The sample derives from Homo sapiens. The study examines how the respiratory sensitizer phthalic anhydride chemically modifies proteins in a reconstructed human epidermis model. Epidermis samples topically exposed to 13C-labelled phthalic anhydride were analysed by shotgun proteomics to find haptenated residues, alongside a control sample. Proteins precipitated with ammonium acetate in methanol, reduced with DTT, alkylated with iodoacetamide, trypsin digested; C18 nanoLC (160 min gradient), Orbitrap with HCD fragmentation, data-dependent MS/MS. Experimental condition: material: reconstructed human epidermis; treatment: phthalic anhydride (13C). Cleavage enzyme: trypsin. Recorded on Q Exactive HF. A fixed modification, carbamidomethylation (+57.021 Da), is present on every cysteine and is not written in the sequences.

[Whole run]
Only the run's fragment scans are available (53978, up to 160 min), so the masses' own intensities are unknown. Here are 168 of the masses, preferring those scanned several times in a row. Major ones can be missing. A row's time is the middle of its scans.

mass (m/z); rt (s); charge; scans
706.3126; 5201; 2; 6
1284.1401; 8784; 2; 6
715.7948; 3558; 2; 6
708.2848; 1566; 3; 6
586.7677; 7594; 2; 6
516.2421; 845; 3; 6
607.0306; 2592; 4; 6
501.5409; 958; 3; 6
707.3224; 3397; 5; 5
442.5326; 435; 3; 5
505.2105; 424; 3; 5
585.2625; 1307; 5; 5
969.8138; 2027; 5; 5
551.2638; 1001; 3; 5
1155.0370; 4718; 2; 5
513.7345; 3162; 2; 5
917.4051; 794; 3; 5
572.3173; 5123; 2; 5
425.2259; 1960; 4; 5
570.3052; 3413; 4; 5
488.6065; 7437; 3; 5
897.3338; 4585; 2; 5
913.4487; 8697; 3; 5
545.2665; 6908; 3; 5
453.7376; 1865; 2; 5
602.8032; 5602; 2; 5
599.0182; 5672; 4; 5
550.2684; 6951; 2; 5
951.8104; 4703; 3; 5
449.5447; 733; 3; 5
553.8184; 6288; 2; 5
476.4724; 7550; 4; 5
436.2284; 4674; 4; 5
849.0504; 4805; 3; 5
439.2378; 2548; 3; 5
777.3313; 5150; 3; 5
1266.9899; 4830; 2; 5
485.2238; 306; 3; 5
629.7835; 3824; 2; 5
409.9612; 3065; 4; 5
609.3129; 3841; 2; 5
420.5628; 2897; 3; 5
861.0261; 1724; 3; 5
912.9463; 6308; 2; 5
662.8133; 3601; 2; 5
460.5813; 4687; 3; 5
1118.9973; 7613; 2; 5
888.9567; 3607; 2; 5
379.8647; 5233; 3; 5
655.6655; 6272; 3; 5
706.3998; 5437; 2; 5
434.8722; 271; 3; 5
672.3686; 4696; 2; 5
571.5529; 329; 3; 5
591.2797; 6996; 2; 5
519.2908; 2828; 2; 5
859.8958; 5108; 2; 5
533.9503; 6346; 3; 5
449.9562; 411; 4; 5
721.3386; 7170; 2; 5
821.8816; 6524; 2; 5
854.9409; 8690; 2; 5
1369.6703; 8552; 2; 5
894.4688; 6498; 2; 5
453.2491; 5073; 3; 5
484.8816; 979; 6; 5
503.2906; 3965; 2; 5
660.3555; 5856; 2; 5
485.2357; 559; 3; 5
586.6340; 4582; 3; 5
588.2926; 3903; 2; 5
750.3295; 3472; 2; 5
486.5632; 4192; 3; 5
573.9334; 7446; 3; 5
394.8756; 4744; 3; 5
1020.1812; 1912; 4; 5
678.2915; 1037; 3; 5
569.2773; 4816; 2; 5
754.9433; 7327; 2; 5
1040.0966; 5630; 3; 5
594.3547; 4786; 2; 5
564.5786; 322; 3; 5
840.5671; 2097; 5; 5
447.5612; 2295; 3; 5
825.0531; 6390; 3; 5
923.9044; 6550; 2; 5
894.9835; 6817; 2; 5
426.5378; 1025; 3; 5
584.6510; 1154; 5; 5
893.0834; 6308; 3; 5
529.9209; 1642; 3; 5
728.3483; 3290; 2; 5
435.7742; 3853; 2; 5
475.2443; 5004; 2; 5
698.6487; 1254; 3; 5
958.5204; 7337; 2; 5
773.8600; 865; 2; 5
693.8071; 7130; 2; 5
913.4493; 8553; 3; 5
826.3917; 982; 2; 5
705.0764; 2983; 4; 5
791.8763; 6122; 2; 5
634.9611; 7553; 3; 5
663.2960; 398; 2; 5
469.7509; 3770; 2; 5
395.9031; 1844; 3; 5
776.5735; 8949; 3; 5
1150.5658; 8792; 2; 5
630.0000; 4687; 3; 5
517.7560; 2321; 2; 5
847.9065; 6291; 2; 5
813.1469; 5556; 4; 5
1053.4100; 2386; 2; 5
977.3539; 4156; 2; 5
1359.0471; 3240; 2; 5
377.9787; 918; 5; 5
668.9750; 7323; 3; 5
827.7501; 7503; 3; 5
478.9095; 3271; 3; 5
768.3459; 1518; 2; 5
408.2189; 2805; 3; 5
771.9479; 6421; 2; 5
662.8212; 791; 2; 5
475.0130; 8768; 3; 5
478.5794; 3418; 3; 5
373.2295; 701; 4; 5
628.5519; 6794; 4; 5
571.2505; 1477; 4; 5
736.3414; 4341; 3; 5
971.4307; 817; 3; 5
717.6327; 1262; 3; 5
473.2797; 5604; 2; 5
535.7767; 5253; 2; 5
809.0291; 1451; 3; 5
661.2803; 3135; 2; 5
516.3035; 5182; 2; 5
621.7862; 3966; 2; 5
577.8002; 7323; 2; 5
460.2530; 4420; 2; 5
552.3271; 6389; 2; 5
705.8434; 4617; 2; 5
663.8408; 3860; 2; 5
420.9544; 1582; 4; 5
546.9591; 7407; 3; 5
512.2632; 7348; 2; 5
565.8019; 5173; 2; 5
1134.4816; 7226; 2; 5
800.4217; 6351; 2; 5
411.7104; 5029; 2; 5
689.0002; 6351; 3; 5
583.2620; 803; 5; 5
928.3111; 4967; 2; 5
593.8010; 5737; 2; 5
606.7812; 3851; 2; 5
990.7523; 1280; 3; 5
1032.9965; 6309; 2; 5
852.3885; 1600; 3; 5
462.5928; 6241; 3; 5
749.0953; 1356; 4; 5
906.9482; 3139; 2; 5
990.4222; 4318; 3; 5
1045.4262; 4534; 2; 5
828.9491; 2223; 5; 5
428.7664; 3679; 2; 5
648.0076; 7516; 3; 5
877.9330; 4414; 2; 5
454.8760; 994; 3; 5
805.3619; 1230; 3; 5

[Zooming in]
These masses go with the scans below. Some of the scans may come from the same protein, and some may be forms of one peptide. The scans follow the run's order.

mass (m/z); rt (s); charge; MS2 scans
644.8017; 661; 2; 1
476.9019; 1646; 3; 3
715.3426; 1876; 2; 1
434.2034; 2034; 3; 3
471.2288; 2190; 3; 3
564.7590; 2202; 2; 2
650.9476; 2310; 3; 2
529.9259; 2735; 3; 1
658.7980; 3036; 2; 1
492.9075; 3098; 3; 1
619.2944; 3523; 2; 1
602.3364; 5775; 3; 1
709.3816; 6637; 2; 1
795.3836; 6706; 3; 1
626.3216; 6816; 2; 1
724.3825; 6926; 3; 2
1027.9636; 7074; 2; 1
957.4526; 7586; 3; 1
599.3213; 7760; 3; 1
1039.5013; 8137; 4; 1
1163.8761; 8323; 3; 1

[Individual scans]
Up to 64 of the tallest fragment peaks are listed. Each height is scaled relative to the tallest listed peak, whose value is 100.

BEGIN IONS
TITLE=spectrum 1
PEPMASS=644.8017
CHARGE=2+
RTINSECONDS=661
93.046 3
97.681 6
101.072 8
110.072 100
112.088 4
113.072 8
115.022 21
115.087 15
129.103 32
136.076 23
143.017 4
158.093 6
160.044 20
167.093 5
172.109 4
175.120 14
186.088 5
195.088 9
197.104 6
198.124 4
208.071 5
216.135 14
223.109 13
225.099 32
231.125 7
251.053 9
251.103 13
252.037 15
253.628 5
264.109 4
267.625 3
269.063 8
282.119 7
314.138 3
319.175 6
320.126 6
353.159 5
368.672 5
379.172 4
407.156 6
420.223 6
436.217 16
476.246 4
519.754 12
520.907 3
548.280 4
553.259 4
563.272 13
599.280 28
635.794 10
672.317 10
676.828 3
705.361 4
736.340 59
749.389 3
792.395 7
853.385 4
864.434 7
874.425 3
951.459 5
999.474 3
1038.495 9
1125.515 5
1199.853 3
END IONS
Labelled peaks:
y1	175.120
y4	436.217
y5	599.280
y6	736.340
y6(2+)	368.672
y7	864.434
y8	951.459
y9	1038.495
y9(2+)	519.754
y10	1125.515
y10(2+)	563.272
b2	251.103
b5	553.259
b7	853.385
y1-17	158.093
b3-18	320.126
b4-18	407.156
b6-18	672.317
a2	223.109
precursor-18(2+)	635.794
int. SK-18	198.124
int. SK	216.135
immonium H	110.072
immonium R-17	112.088
immonium Y	136.076
Sequences that fit:
* YSSSKHYSSSR (prob. 99%)
From: Keratin, type I cytoskeletal 10 (KRT10, P13645) (or a close relative)

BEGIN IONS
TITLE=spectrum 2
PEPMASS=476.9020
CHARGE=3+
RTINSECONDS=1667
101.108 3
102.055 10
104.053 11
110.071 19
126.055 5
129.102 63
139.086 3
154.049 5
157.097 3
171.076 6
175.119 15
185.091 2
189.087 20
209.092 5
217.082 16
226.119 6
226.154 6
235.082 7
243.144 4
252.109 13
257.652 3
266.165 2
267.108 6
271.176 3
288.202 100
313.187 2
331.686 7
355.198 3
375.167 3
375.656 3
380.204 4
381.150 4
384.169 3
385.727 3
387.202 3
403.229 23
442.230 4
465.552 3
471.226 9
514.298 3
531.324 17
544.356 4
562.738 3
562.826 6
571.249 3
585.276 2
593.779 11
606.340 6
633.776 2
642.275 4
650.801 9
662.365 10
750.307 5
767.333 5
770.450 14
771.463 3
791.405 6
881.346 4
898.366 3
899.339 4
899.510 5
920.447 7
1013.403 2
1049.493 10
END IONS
Labelled peaks:
y1	175.119
y2	288.202
y3	403.229
y4	531.324
y4(2+)	266.165
y5	662.365
y5(2+)	331.686
y6	791.405
y7	920.447
y8	1049.493
y9(2+)	593.779
y10(2+)	650.801
b2	243.144
b3	380.204
b6	767.333
b6(2+)	384.169
b7	898.366
b9(2+)	571.249
y2-17	271.176
y4-17	514.298
y4-17(2+)	257.652
y6-18(2+)	387.202
b2-17	226.119
b6-17	750.307
b6-18(2+)	375.167
b6-17(2+)	375.656
b7-17	881.346
b9-17(2+)	562.738
a1	101.108
precursor-17(3+)	471.226
int. NH	252.109
int. HE	267.108
int. NHE	381.150
immonium E	102.055
immonium M	104.053
immonium H	110.071
Sequences that fit:
* KNHEEEMKDLR (prob. 99%)
From: Keratin, type I cytoskeletal 10 (KRT10, P13645) (or a close relative)

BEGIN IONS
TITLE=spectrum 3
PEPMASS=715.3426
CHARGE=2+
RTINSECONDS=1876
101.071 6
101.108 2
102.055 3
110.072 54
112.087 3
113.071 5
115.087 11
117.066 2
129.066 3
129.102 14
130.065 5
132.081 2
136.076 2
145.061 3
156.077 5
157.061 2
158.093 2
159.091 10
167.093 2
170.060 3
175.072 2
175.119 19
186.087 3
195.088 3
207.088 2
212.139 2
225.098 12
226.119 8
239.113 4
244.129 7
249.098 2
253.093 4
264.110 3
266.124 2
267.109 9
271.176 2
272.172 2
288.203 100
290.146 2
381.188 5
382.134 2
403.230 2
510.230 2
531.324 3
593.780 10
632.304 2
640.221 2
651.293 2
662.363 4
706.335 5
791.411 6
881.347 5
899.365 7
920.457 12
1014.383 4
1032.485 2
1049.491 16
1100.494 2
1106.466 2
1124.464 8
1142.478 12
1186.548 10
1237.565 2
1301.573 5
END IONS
Compared with scan 2, the neutral mass is about 0.99 Da heavier. Recurring here: that scan's y2, y3, y4, y5, y6, y7, y8 and y9(2+). Shifted by that mass, divided by the ion's charge: that scan's b2 to 244.129, b3 to 381.188, y10(2+) to 651.293.
Labelled peaks:
y1	175.119
y2	288.203
y3	403.230
y4	531.324
y5	662.363
y6	791.411
y7	920.457
y8	1049.491
y9	1186.548
y9(2+)	593.780
y10	1301.573
y10(2+)	651.293
b2	244.129
b3	381.188
b4	510.230
b9	1142.478
y1-17	158.093
y2-17	271.176
b2-18	226.119
b7-18	881.347
b9-18	1124.464
a1	101.108
precursor-18(2+)	706.335
int. N[Deamidated]H-28	225.098
int. HE-28	239.113
int. HE-18	249.098
int. N[Deamidated]H	253.093
int. HE	267.109
int. N[Deamidated]HE	382.134
immonium E	102.055
immonium H	110.072
immonium R-17	112.087
Sequences that fit:
* KN[Deamidated]HEEEMKDLR (prob. 99%)
From: Keratin, type I cytoskeletal 10 (KRT10, P13645) (or a close relative)

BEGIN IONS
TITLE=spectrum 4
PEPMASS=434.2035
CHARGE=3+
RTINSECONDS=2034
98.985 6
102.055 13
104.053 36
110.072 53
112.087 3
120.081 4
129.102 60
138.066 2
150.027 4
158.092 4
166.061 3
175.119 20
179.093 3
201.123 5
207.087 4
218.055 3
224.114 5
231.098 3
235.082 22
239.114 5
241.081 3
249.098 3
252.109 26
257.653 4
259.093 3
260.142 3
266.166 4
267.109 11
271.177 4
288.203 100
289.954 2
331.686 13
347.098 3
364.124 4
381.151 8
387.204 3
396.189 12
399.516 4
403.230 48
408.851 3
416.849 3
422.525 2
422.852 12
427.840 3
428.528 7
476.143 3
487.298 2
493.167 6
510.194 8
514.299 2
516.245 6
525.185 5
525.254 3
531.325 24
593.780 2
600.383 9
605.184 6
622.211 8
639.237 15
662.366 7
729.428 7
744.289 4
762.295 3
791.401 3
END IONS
Against scan 2, the neutral mass is about 128.10 Da lighter. Shared peaks include that scan's y2, y3, y4, y4(2+), y5, y5(2+), y6 and y9(2+). Moved by the same mass: that scan's b3 to 252.109 (b2 here), b6 to 639.237 (b5 here).
Labelled peaks:
y1	175.119
y2	288.203
y3	403.230
y4	531.325
y4(2+)	266.166
y5	662.366
y5(2+)	331.686
y6	791.401
y8(2+)	525.254
y9(2+)	593.780
y9(3+)	396.189
b2	252.109
b3	381.151
b4	510.194
b5	639.237
y1-17	158.092
y2-17	271.177
y4-17	514.299
y4-17(2+)	257.653
y6-18(2+)	387.204
y8-18(2+)	516.245
b2-17	235.082
b3-17	364.124
b4-17	493.167
b5-17	622.211
a2	224.114
precursor-17(3+)	428.528
int. EE-28	231.098
int. HE-28	239.114
int. EE-18	241.081
int. HE-18	249.098
int. EE	259.093
int. MK	260.142
int. HE	267.109
immonium E	102.055
immonium M	104.053
immonium H	110.072
immonium R-17	112.087
Sequences that fit:
* NHEEEMKDLR (prob. 99%)
From: Keratin, type I cytoskeletal 10 (KRT10, P13645) (or a close relative)

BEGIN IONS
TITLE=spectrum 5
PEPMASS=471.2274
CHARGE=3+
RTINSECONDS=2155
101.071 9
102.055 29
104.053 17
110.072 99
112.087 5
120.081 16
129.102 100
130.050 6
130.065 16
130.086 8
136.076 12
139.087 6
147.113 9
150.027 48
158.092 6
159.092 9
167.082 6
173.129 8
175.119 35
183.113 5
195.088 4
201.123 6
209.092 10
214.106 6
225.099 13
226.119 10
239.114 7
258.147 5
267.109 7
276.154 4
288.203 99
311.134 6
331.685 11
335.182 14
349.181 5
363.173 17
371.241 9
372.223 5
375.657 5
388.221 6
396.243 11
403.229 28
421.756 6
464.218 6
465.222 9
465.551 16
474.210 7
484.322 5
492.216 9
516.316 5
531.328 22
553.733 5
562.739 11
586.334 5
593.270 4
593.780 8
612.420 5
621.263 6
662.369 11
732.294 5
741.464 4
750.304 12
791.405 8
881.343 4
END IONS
Relative to scan 2, this peptide measures about 17.02 Da lighter. The peaks in common include scan 2's y1, y2, y3, y4, y5, y5(2+), y6 and y9(2+). Shifted by that mass, divided by the ion's charge: scan 2's b2 to 226.119, b3 to 363.173, b6 to 750.304, b6(2+) to 375.657, b7 to 881.343.
Labelled peaks:
y1	175.119
y2	288.203
y3	403.229
y4	531.328
y5	662.369
y5(2+)	331.685
y6	791.405
y9(2+)	593.780
b2	226.119
b3	363.173
b4	492.216
b5	621.263
b5(2+)	311.134
b6	750.304
b6(2+)	375.657
b7	881.343
b9(2+)	562.739
y1-17	158.092
b2-17	209.092
b4-18	474.210
b6-18	732.294
b9-18(2+)	553.733
a3	335.182
a5	593.270
precursor-18(3+)	465.222
precursor-17(3+)	465.551
int. HE-28	239.114
int. HE	267.109
immonium E	102.055
immonium M	104.053
immonium H	110.072
immonium R-17	112.087
Sequences that fit:
* KN[Ammonia-loss]HEEEMKDLR (prob. 75%)
From: Keratin, type I cytoskeletal 10 (KRT10, P13645) (or a close relative), if the peptide is right

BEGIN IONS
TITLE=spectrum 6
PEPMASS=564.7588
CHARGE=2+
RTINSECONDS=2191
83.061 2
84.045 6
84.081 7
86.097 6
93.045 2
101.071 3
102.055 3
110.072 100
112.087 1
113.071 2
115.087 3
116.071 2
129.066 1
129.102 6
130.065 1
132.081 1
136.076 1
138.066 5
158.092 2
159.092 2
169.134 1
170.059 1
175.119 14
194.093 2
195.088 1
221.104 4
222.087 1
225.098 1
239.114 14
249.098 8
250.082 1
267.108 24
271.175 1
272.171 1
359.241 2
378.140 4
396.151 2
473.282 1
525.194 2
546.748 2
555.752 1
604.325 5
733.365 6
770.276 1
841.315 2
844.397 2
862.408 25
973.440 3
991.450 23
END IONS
Labelled peaks:
y1	175.119
y7	844.397
y8	991.450
b7	841.315
y1-17	158.092
y2-17	271.175
y8-18	973.440
b2-64	221.104
precursor-18(2+)	555.752
int. SH	225.098
immonium L/I	86.097
immonium H	110.072
immonium R-17	112.087
Sequences that fit:
* HM[Oxidation]NSMSHLR (prob. 60%)
* HMNSM[Oxidation]SHLR (prob. 30%)
From: Inner nuclear membrane protein Man1 (LEMD3, Q9Y2U8)

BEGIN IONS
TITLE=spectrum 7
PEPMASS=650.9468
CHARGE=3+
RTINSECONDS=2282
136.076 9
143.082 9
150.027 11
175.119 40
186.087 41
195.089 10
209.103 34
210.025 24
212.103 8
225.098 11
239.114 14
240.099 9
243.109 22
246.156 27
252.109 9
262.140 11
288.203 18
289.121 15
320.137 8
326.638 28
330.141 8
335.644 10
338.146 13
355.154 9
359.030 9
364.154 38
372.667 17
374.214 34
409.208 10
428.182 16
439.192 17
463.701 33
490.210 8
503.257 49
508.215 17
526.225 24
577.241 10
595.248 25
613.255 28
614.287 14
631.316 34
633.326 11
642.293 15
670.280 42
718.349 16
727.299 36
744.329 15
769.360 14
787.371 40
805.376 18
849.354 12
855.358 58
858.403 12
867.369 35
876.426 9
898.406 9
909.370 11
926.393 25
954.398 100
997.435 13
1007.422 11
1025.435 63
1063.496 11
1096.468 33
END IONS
Labelled peaks:
y1	175.119
y5	631.316
y13(2+)	849.354
b2	252.109
y5-17	614.287
Sequences that fit:
* HNCM[Oxidation]ENSICRNLNDR with an M+2 precursor (prob. 55%)
From: Protein kinase C-binding protein NELL2 (NELL2, Q99435), if the peptide is right

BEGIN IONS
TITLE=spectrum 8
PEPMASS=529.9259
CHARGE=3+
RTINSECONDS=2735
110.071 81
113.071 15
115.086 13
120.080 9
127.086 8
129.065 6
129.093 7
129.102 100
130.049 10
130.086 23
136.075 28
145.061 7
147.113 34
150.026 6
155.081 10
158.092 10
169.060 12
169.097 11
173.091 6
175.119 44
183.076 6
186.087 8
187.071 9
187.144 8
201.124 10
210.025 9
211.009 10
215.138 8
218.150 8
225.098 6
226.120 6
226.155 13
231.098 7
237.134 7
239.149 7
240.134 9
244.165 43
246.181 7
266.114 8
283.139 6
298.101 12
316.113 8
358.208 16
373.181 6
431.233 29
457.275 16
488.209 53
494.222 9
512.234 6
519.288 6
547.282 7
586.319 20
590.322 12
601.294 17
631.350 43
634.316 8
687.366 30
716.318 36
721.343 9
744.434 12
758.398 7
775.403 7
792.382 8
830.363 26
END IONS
Labelled peaks:
y1	147.113
y2	244.165
y3	358.208
y4	457.275
y5	586.319
y6	687.366
y7	758.398
b3	373.181
b4	488.209
b5	601.294
b6	716.318
b7	830.363
y1-18	129.102
y1-17	130.086
y2-18	226.155
Sequences that fit:
* RSEDLDNATEVNPK (prob. 99%)
From: Sciellin (SCEL, O95171)

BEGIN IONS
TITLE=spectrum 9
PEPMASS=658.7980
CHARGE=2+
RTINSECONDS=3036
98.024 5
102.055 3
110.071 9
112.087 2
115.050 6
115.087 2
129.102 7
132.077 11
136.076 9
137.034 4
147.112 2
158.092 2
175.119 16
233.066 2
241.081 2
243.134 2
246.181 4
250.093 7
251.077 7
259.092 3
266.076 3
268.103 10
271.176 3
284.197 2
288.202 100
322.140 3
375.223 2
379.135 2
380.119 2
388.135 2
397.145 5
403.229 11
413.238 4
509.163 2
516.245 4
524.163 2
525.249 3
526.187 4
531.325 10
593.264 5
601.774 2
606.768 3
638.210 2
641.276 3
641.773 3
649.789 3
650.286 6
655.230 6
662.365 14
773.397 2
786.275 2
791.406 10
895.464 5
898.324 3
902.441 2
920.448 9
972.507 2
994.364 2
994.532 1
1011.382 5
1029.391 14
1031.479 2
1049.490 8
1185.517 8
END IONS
Against scan 4, this peptide measures about 15.99 Da heavier. Shared peaks include that scan's y1, y2, y3, y4, y5, y6 and y8(2+). Moved by the same mass, divided by the ion's charge: scan 4's b2 to 268.103, b3 to 397.145, b4 to 526.187, b5 to 655.230, y9(2+) to 601.774.
Labelled peaks:
y1	175.119
y2	288.202
y3	403.229
y4	531.325
y5	662.365
y6	791.406
y7	920.448
y8	1049.490
y8(2+)	525.249
y9(2+)	601.774
b2	268.103
b3	397.145
b4	526.187
b5	655.230
b6	786.275
b8	1029.391
y1-17	158.092
y2-17	271.176
y6-18	773.397
y7-18	902.441
y8-18	1031.479
y8-18(2+)	516.245
y9-17	1185.517
y9-17(2+)	593.264
b2-18	250.093
b2-17	251.077
b3-18	379.135
b3-17	380.119
b4-17	509.163
b5-17	638.210
b8-18	1011.382
precursor-18(2+)	649.789
precursor-17(2+)	650.286
int. EE-18	241.081
int. EE	259.092
int. EEE	388.135
immonium E	102.055
immonium H	110.071
immonium R-17	112.087
Sequences that fit:
* NH[Oxidation]EEEMKDLR (prob. 90%)
From: Keratin, type I cytoskeletal 10 (KRT10, P13645) (or a close relative)

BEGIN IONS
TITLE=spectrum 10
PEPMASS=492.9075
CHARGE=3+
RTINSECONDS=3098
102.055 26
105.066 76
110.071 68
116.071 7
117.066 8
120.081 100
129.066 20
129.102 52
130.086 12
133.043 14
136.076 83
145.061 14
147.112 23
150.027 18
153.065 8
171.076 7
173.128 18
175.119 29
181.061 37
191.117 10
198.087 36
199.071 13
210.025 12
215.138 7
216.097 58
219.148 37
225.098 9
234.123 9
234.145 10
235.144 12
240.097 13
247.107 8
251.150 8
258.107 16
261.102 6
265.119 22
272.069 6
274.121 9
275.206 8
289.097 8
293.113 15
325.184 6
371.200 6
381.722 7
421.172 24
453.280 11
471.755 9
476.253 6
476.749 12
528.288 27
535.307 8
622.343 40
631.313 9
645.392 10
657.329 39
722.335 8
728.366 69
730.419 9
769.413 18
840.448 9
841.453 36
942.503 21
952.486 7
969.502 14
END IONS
Labelled peaks:
y1	147.112
y4	528.288
y5	657.329
y6	728.366
y7	841.453
y8	969.502
y10(2+)	631.313
b2	216.097
y1-18	129.102
y1-17	130.086
y8-17	952.486
y8-18(2+)	476.253
y8-17(2+)	476.749
b2-18	198.087
b2-17	199.071
int. QYE	421.172
immonium E	102.055
immonium Y	136.076
Sequences that fit:
* SQYEQLAEQN[Ammonia-loss]RK (prob. 55%)
* SQYEQLAEQ[Ammonia-loss]NRK (prob. 20%)
From: Keratin, type I cytoskeletal 10 (KRT10, P13645) (or a close relative), if the peptide is right

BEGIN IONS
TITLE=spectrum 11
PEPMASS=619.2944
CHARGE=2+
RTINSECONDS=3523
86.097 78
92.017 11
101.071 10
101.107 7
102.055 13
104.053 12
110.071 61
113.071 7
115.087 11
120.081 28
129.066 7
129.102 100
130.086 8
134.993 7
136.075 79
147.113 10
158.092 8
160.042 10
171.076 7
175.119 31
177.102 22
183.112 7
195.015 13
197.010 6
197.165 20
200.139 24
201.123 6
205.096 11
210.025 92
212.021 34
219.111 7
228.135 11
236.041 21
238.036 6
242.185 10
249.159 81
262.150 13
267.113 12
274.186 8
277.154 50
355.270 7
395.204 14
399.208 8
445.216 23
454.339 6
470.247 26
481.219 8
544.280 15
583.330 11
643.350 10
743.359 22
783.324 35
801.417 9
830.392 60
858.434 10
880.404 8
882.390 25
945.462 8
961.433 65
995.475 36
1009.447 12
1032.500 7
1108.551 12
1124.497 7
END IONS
Labelled peaks:
y1	175.119
y2	262.150
y3	399.208
y4	470.247
y5	583.330
y6	743.359
y7	830.392
y8	961.433
y8(2+)	481.219
y9	1124.497
b2	277.154
y1-17	158.092
a2	249.159
immonium L/I	86.097
immonium M	104.053
immonium H	110.071
immonium Y	136.075
Sequences that fit:
* LYMSCIAHSR (prob. 99%)
From: Acyl-coenzyme A thioesterase THEM5 (THEM5, Q8N1Q8)

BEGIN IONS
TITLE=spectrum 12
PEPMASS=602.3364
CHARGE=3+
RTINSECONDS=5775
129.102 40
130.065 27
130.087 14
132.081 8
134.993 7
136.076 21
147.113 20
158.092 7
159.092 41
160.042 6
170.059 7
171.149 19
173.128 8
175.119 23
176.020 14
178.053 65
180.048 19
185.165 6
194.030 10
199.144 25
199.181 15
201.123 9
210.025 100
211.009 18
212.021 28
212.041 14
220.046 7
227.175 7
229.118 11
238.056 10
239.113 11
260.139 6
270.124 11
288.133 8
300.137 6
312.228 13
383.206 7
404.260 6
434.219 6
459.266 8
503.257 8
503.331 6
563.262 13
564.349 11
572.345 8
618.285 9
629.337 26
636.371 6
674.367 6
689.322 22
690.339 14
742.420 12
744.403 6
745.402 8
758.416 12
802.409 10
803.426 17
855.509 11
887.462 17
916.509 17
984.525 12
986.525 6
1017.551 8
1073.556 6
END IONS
Labelled peaks:
y1	147.113
y3(2+)	173.128
y5	636.371
y7	887.462
y8	984.525
b2	239.113
b5	564.349
y1-18	129.102
y1-17	130.087
immonium Y	136.076
immonium W	159.092
Sequences that fit:
* HTLLVWAPNHYQVVK (prob. 99%)
From: Solute carrier family 15 member 1 (SLC15A1, P46059)

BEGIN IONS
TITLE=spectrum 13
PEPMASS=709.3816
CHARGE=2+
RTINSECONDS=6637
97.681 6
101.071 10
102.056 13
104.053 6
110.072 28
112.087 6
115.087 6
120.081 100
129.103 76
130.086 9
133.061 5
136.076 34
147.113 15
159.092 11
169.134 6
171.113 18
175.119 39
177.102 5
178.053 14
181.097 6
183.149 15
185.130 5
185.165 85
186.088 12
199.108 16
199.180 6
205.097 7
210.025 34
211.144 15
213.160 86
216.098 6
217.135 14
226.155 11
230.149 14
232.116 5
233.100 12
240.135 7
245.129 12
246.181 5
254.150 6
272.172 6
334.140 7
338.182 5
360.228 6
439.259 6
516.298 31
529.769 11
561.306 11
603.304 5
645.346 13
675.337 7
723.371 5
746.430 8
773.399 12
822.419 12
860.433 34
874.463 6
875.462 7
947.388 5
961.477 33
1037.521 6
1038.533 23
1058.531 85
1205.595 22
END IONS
Labelled peaks:
y1	175.119
y4	516.298
y5	645.346
y6	773.399
y7	860.433
y8	961.477
y9	1058.531
y9(2+)	529.769
y10	1205.595
y10(2+)	603.304
b2	213.160
b3	360.228
a2	185.165
int. PT-28	171.113
int. PT-18	181.097
int. PL-28	183.149
int. PT	199.108
int. PL	211.144
int. SQ	216.098
int. FP-28	217.135
int. FP	245.129
immonium Q	101.071
immonium E	102.056
immonium M	104.053
immonium R-17	112.087
immonium F	120.081
Sequences that fit:
* LVFPTSQEPLMR (prob. 99%)
From: Isoform 2 of Cytosolic phospholipase A2 beta (PLA2G4B, P0C869-7) (or a close relative)

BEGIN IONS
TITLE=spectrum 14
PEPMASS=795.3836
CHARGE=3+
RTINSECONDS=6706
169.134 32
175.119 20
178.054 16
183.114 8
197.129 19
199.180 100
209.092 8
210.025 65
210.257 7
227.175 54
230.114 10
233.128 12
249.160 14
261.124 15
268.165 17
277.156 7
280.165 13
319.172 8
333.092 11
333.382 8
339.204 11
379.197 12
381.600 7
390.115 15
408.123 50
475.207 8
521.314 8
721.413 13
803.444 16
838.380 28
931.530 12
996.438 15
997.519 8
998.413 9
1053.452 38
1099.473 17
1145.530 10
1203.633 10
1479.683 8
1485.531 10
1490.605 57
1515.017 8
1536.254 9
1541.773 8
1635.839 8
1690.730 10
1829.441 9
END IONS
Labelled peaks:
y1	175.119
y7	838.380
y8	998.413
y12	1490.605
y14	1690.730
b2	227.175
a2	199.180
int. AAS	230.114
int. PVA	268.165
int. PVAA	339.204
Sequences that fit:
* LIEPVAASLPYMTCPGNHEER (prob. 90%)
From: Acid phosphatase type 7 (ACP7, Q6ZNF0)

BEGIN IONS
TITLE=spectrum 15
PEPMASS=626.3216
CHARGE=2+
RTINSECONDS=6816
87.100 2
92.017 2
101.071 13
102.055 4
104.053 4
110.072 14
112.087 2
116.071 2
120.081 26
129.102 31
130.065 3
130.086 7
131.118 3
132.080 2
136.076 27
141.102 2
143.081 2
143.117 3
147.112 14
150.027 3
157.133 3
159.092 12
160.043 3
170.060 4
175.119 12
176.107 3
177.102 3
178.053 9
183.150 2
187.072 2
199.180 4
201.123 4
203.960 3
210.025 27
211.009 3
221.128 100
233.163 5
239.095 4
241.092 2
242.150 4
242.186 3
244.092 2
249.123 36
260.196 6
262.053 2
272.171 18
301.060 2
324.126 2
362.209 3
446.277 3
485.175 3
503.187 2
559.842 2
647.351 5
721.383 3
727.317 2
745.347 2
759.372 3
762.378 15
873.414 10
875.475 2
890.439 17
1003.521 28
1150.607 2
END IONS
Labelled peaks:
y1	147.112
y2	260.196
y3	446.277
y5	647.351
y6	762.378
y7	890.439
y8	1003.521
b2	249.123
b3	362.209
y1-18	129.102
y1-17	130.086
y2-18	242.186
y6-17	745.347
y7-17	873.414
a2	221.128
int. LQ	242.150
int. QD	244.092
int. DNSW	503.187
immonium Q	101.071
immonium F	120.081
immonium W	159.092
Sequences that fit:
* TFLQDNSWIK (prob. 99%)
From: Sciellin (SCEL, O95171)

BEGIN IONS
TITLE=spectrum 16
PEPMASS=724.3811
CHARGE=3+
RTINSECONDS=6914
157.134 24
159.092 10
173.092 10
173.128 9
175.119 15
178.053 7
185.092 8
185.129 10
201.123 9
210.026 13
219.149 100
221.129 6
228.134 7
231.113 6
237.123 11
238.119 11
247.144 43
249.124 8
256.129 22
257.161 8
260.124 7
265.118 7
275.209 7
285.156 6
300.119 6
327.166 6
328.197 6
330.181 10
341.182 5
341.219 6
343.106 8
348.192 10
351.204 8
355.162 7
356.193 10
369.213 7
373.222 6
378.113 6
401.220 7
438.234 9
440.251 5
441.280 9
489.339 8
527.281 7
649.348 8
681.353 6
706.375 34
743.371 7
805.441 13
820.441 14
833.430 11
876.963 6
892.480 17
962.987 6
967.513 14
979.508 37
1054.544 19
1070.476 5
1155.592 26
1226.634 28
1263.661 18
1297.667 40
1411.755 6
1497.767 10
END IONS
Labelled peaks:
y2	275.209
y4	489.339
y7	820.441
y8	967.513
y9	1054.544
y10	1155.592
y11	1226.634
y12	1297.667
y14	1497.767
y17(2+)	876.963
b2	247.144
b3	348.192
b3-18	330.181
b4-18	401.220
b8-18	743.371
a2	219.149
int. IA-28	157.134
int. TA	173.092
int. SI-28	173.128
int. SP	185.092
int. IA	185.129
int. SI	201.123
int. FT-28	221.129
int. FT-18	231.113
int. ASP-18	238.119
int. FT	249.124
int. ASP	256.129
int. TAS	260.124
int. ASPA	327.166
int. PASI	369.213
int. PASIA	440.251
Sequences that fit:
* VFTASPASIAATSFSEDTLKK (prob. 99%)
From: Collagen alpha-1(XVII) chain (COL17A1, Q9UMD9)

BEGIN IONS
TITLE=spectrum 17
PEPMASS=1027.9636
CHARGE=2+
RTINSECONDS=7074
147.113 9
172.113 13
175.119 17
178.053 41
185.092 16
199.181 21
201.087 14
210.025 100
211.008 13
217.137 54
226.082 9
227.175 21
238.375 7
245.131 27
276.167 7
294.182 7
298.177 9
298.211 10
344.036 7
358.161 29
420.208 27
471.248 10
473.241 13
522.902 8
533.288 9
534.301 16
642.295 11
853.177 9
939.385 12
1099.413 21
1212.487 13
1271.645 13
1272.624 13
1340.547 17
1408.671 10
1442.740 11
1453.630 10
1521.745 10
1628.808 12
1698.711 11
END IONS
Labelled peaks:
y1	147.113
y2	294.182
y5	642.295
y7	939.385
y8	1099.413
y9	1212.487
y10	1340.547
y11	1453.630
b2	245.131
b4	473.241
a2	217.137
int. LDE	358.161
int. ILDE	471.248
Sequences that fit:
* MILDELQICCHSTCFK (prob. 99%)
From: Sciellin (SCEL, O95171)

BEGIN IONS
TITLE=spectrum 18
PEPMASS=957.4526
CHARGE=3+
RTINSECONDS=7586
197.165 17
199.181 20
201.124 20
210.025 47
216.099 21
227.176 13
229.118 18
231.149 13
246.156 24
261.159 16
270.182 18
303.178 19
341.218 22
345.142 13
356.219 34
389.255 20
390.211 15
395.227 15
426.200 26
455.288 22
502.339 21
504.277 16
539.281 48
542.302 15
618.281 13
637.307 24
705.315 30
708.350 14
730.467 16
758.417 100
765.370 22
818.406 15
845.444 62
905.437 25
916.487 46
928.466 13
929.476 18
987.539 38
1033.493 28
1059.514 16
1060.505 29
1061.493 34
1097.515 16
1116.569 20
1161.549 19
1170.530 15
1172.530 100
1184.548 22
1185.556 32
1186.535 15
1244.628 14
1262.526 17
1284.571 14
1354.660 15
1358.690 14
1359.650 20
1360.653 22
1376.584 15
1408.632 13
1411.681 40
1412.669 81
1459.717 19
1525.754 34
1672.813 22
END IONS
Labelled peaks:
y3	390.211
y7	758.417
y8	845.444
y9	916.487
y10	987.539
y11	1116.569
y12	1244.628
b2	229.118
b12	1408.632
a2	201.124
int. EQS	345.142
Sequences that fit:
* DLDTWYKEQSAAMSQEAASPATVQSR (prob. 90%)
From: Keratin, type I cytoskeletal 23 (KRT23, Q9C075) (or a close relative)

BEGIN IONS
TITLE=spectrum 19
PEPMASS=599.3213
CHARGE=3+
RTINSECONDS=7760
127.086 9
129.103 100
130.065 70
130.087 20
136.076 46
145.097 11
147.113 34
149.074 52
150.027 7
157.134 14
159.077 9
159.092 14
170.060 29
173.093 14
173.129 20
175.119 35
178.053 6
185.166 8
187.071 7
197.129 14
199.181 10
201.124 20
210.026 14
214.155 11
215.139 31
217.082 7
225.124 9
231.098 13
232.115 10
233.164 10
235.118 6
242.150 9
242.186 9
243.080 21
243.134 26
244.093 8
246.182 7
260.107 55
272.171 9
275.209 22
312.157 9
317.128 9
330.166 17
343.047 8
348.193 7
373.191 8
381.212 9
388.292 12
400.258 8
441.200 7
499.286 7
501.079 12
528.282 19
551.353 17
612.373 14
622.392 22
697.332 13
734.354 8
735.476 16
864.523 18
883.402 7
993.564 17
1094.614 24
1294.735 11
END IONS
Labelled peaks:
y1	147.113
y2	275.209
y3	388.292
y4	551.353
y5	622.392
y6	735.476
y7	864.523
y8	993.564
y9	1094.614
y11	1294.735
b2	260.107
b3	373.191
y1-18	129.103
y1-17	130.087
b2-17	243.080
a2	232.115
int. IES-18	312.157
int. IES	330.166
int. LAY	348.193
immonium Y	136.076
Sequences that fit:
* MQIESLTEELAYLKK (prob. 99%)
From: Keratin, type I cytoskeletal 10 (KRT10, P13645) (or a close relative)

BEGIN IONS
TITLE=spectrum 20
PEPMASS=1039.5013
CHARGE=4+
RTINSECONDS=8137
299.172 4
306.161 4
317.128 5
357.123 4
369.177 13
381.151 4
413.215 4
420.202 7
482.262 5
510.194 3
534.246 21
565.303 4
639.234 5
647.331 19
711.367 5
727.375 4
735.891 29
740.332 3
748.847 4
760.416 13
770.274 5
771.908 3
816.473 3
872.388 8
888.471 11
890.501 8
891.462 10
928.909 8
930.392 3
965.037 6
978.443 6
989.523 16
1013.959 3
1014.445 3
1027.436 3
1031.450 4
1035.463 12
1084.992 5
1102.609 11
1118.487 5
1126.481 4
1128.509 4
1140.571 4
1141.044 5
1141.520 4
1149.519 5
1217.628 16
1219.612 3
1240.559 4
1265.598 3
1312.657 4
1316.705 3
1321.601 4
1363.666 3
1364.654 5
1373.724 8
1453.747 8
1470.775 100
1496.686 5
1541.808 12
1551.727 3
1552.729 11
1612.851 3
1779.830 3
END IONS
Relative to scan 4, this peptide measures about 2854.39 Da heavier. Shared peaks include scan 4's b3, b4 and b5.
Labelled peaks:
y2	306.161
y3	420.202
y4	534.246
y5	647.331
y6	760.416
y7	888.471
y8	989.523
y9	1102.609
y10	1217.628
y11	1316.705
y12	1373.724
y13	1470.775
y13(2+)	735.891
y14	1541.808
y15	1612.851
b3	381.151
b4	510.194
b5	639.234
b6	770.274
b9	1126.481
b12	1496.686
b12(2+)	748.847
b16(2+)	928.909
b17(2+)	978.443
b18(2+)	1035.463
b19(2+)	1084.992
b20(2+)	1149.519
y13-17	1453.747
y13-17(2+)	727.375
b12-17(2+)	740.332
int. MNA	317.128
int. PGVD	369.177
int. PGVDL	482.262
Sequences that fit:
* NHEEEMKDLR[Deamidated]NVSTGDVNVEMNAAPGVDLTQLLNNMR (prob. 65%)
* NHEEEMKDLRN[Deamidated]VSTGDVNVEMNAAPGVDLTQLLNNMR (prob. 25%)
From: Keratin, type I cytoskeletal 10 (KRT10, P13645) (or a close relative)

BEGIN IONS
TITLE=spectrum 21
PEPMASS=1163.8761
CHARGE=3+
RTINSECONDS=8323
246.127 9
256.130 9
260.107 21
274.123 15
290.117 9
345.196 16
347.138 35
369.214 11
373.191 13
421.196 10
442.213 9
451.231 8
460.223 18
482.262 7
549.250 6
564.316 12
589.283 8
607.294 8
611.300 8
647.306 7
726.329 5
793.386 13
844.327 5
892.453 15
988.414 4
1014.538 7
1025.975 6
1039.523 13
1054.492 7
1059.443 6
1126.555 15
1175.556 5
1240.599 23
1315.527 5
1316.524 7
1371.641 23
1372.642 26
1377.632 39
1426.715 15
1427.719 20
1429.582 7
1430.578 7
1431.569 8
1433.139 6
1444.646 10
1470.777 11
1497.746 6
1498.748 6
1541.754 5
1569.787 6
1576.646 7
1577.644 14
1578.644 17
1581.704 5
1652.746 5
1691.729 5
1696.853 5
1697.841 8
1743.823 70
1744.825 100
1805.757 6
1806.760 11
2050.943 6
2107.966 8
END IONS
Labelled peaks:
y4	482.262
y5	611.300
y6	726.329
y8	988.414
y9	1059.443
y14	1444.646
y15	1581.704
y16	1652.746
y20	2050.943
y20(2+)	1025.975
y21	2107.966
y21(2+)	1054.492
y23(2+)	1175.556
y27(2+)	1377.632
b3	347.138
b4	460.223
b5	607.294
y28-17(2+)	1433.139
b4-18	442.213
b5-18	589.283
int. AAM	274.123
int. VCL	373.191
int. CLFQ	549.250
int. PGSYLE	647.306
Sequences that fit:
* SVCLFQPGSYLEGPPGFAHGGSLAAMMDETFSK with an M+1 precursor (prob. 90%)
From: Acyl-coenzyme A thioesterase THEM5 (THEM5, Q8N1Q8)

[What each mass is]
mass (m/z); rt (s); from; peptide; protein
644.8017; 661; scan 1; YSSSKHYSSSR; KRT10 (or a close relative)
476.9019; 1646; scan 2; KNHEEEMKDLR; KRT10 (or a close relative)
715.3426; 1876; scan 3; KN[Deamidated]HEEEMKDLR; KRT10 (or a close relative)
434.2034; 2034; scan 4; NHEEEMKDLR; KRT10 (or a close relative)
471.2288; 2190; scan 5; KN[Ammonia-loss]HEEEMKDLR (uncertain); KRT10 (or a close relative), if the peptide is right
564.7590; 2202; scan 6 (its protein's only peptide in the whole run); HM[Oxidation]NSMSHLR (site uncertain); LEMD3 (rests on one peptide)
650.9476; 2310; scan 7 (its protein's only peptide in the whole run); HNCM[Oxidation]ENSICRNLNDR with an M+2 precursor (uncertain); NELL2, if the peptide is right (rests on one peptide)
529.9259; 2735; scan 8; RSEDLDNATEVNPK; SCEL
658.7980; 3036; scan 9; NH[Oxidation]EEEMKDLR; KRT10 (or a close relative)
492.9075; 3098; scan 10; SQYEQLAEQN[Ammonia-loss]RK (uncertain); KRT10 (or a close relative), if the peptide is right
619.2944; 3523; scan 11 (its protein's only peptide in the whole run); LYMSCIAHSR; THEM5 (rests on one peptide)
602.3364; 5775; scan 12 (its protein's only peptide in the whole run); HTLLVWAPNHYQVVK; SLC15A1 (rests on one peptide)
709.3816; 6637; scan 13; LVFPTSQEPLMR; PLA2G4B (or a close relative)
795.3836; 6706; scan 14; LIEPVAASLPYMTCPGNHEER; ACP7
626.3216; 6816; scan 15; TFLQDNSWIK; SCEL
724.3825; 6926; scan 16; VFTASPASIAATSFSEDTLKK; COL17A1
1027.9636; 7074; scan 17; MILDELQICCHSTCFK; SCEL
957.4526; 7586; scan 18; DLDTWYKEQSAAMSQEAASPATVQSR; KRT23 (or a close relative)
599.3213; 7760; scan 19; MQIESLTEELAYLKK; KRT10 (or a close relative)
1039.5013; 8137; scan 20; NHEEEMKDLR[Deamidated]NVSTGDVNVEMNAAPGVDLTQLLNNMR (site uncertain); KRT10 (or a close relative)
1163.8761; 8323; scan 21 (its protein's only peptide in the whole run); SVCLFQPGSYLEGPPGFAHGGSLAAMMDETFSK with an M+1 precursor; THEM5 (rests on one peptide)

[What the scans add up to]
- Scans 1, 2, 3, 4, 9, 19 and 20: 5 peptides of Keratin, type I cytoskeletal 10 (KRT10, P13645). These scans cover residues 5-15 and 271-322 of its 584 residues. Scans 5 and 10 may belong here too.
- Scans 8, 15 and 17: 3 peptides of Sciellin (SCEL, O95171). These scans cover residues 38-47, 346-359 and 634-649 of its 688 residues.
- Scans 11 and 21: 2 peptides of Acyl-coenzyme A thioesterase THEM5 (THEM5, Q8N1Q8). These scans cover residues 140-172 and 214-223 of its 247 residues.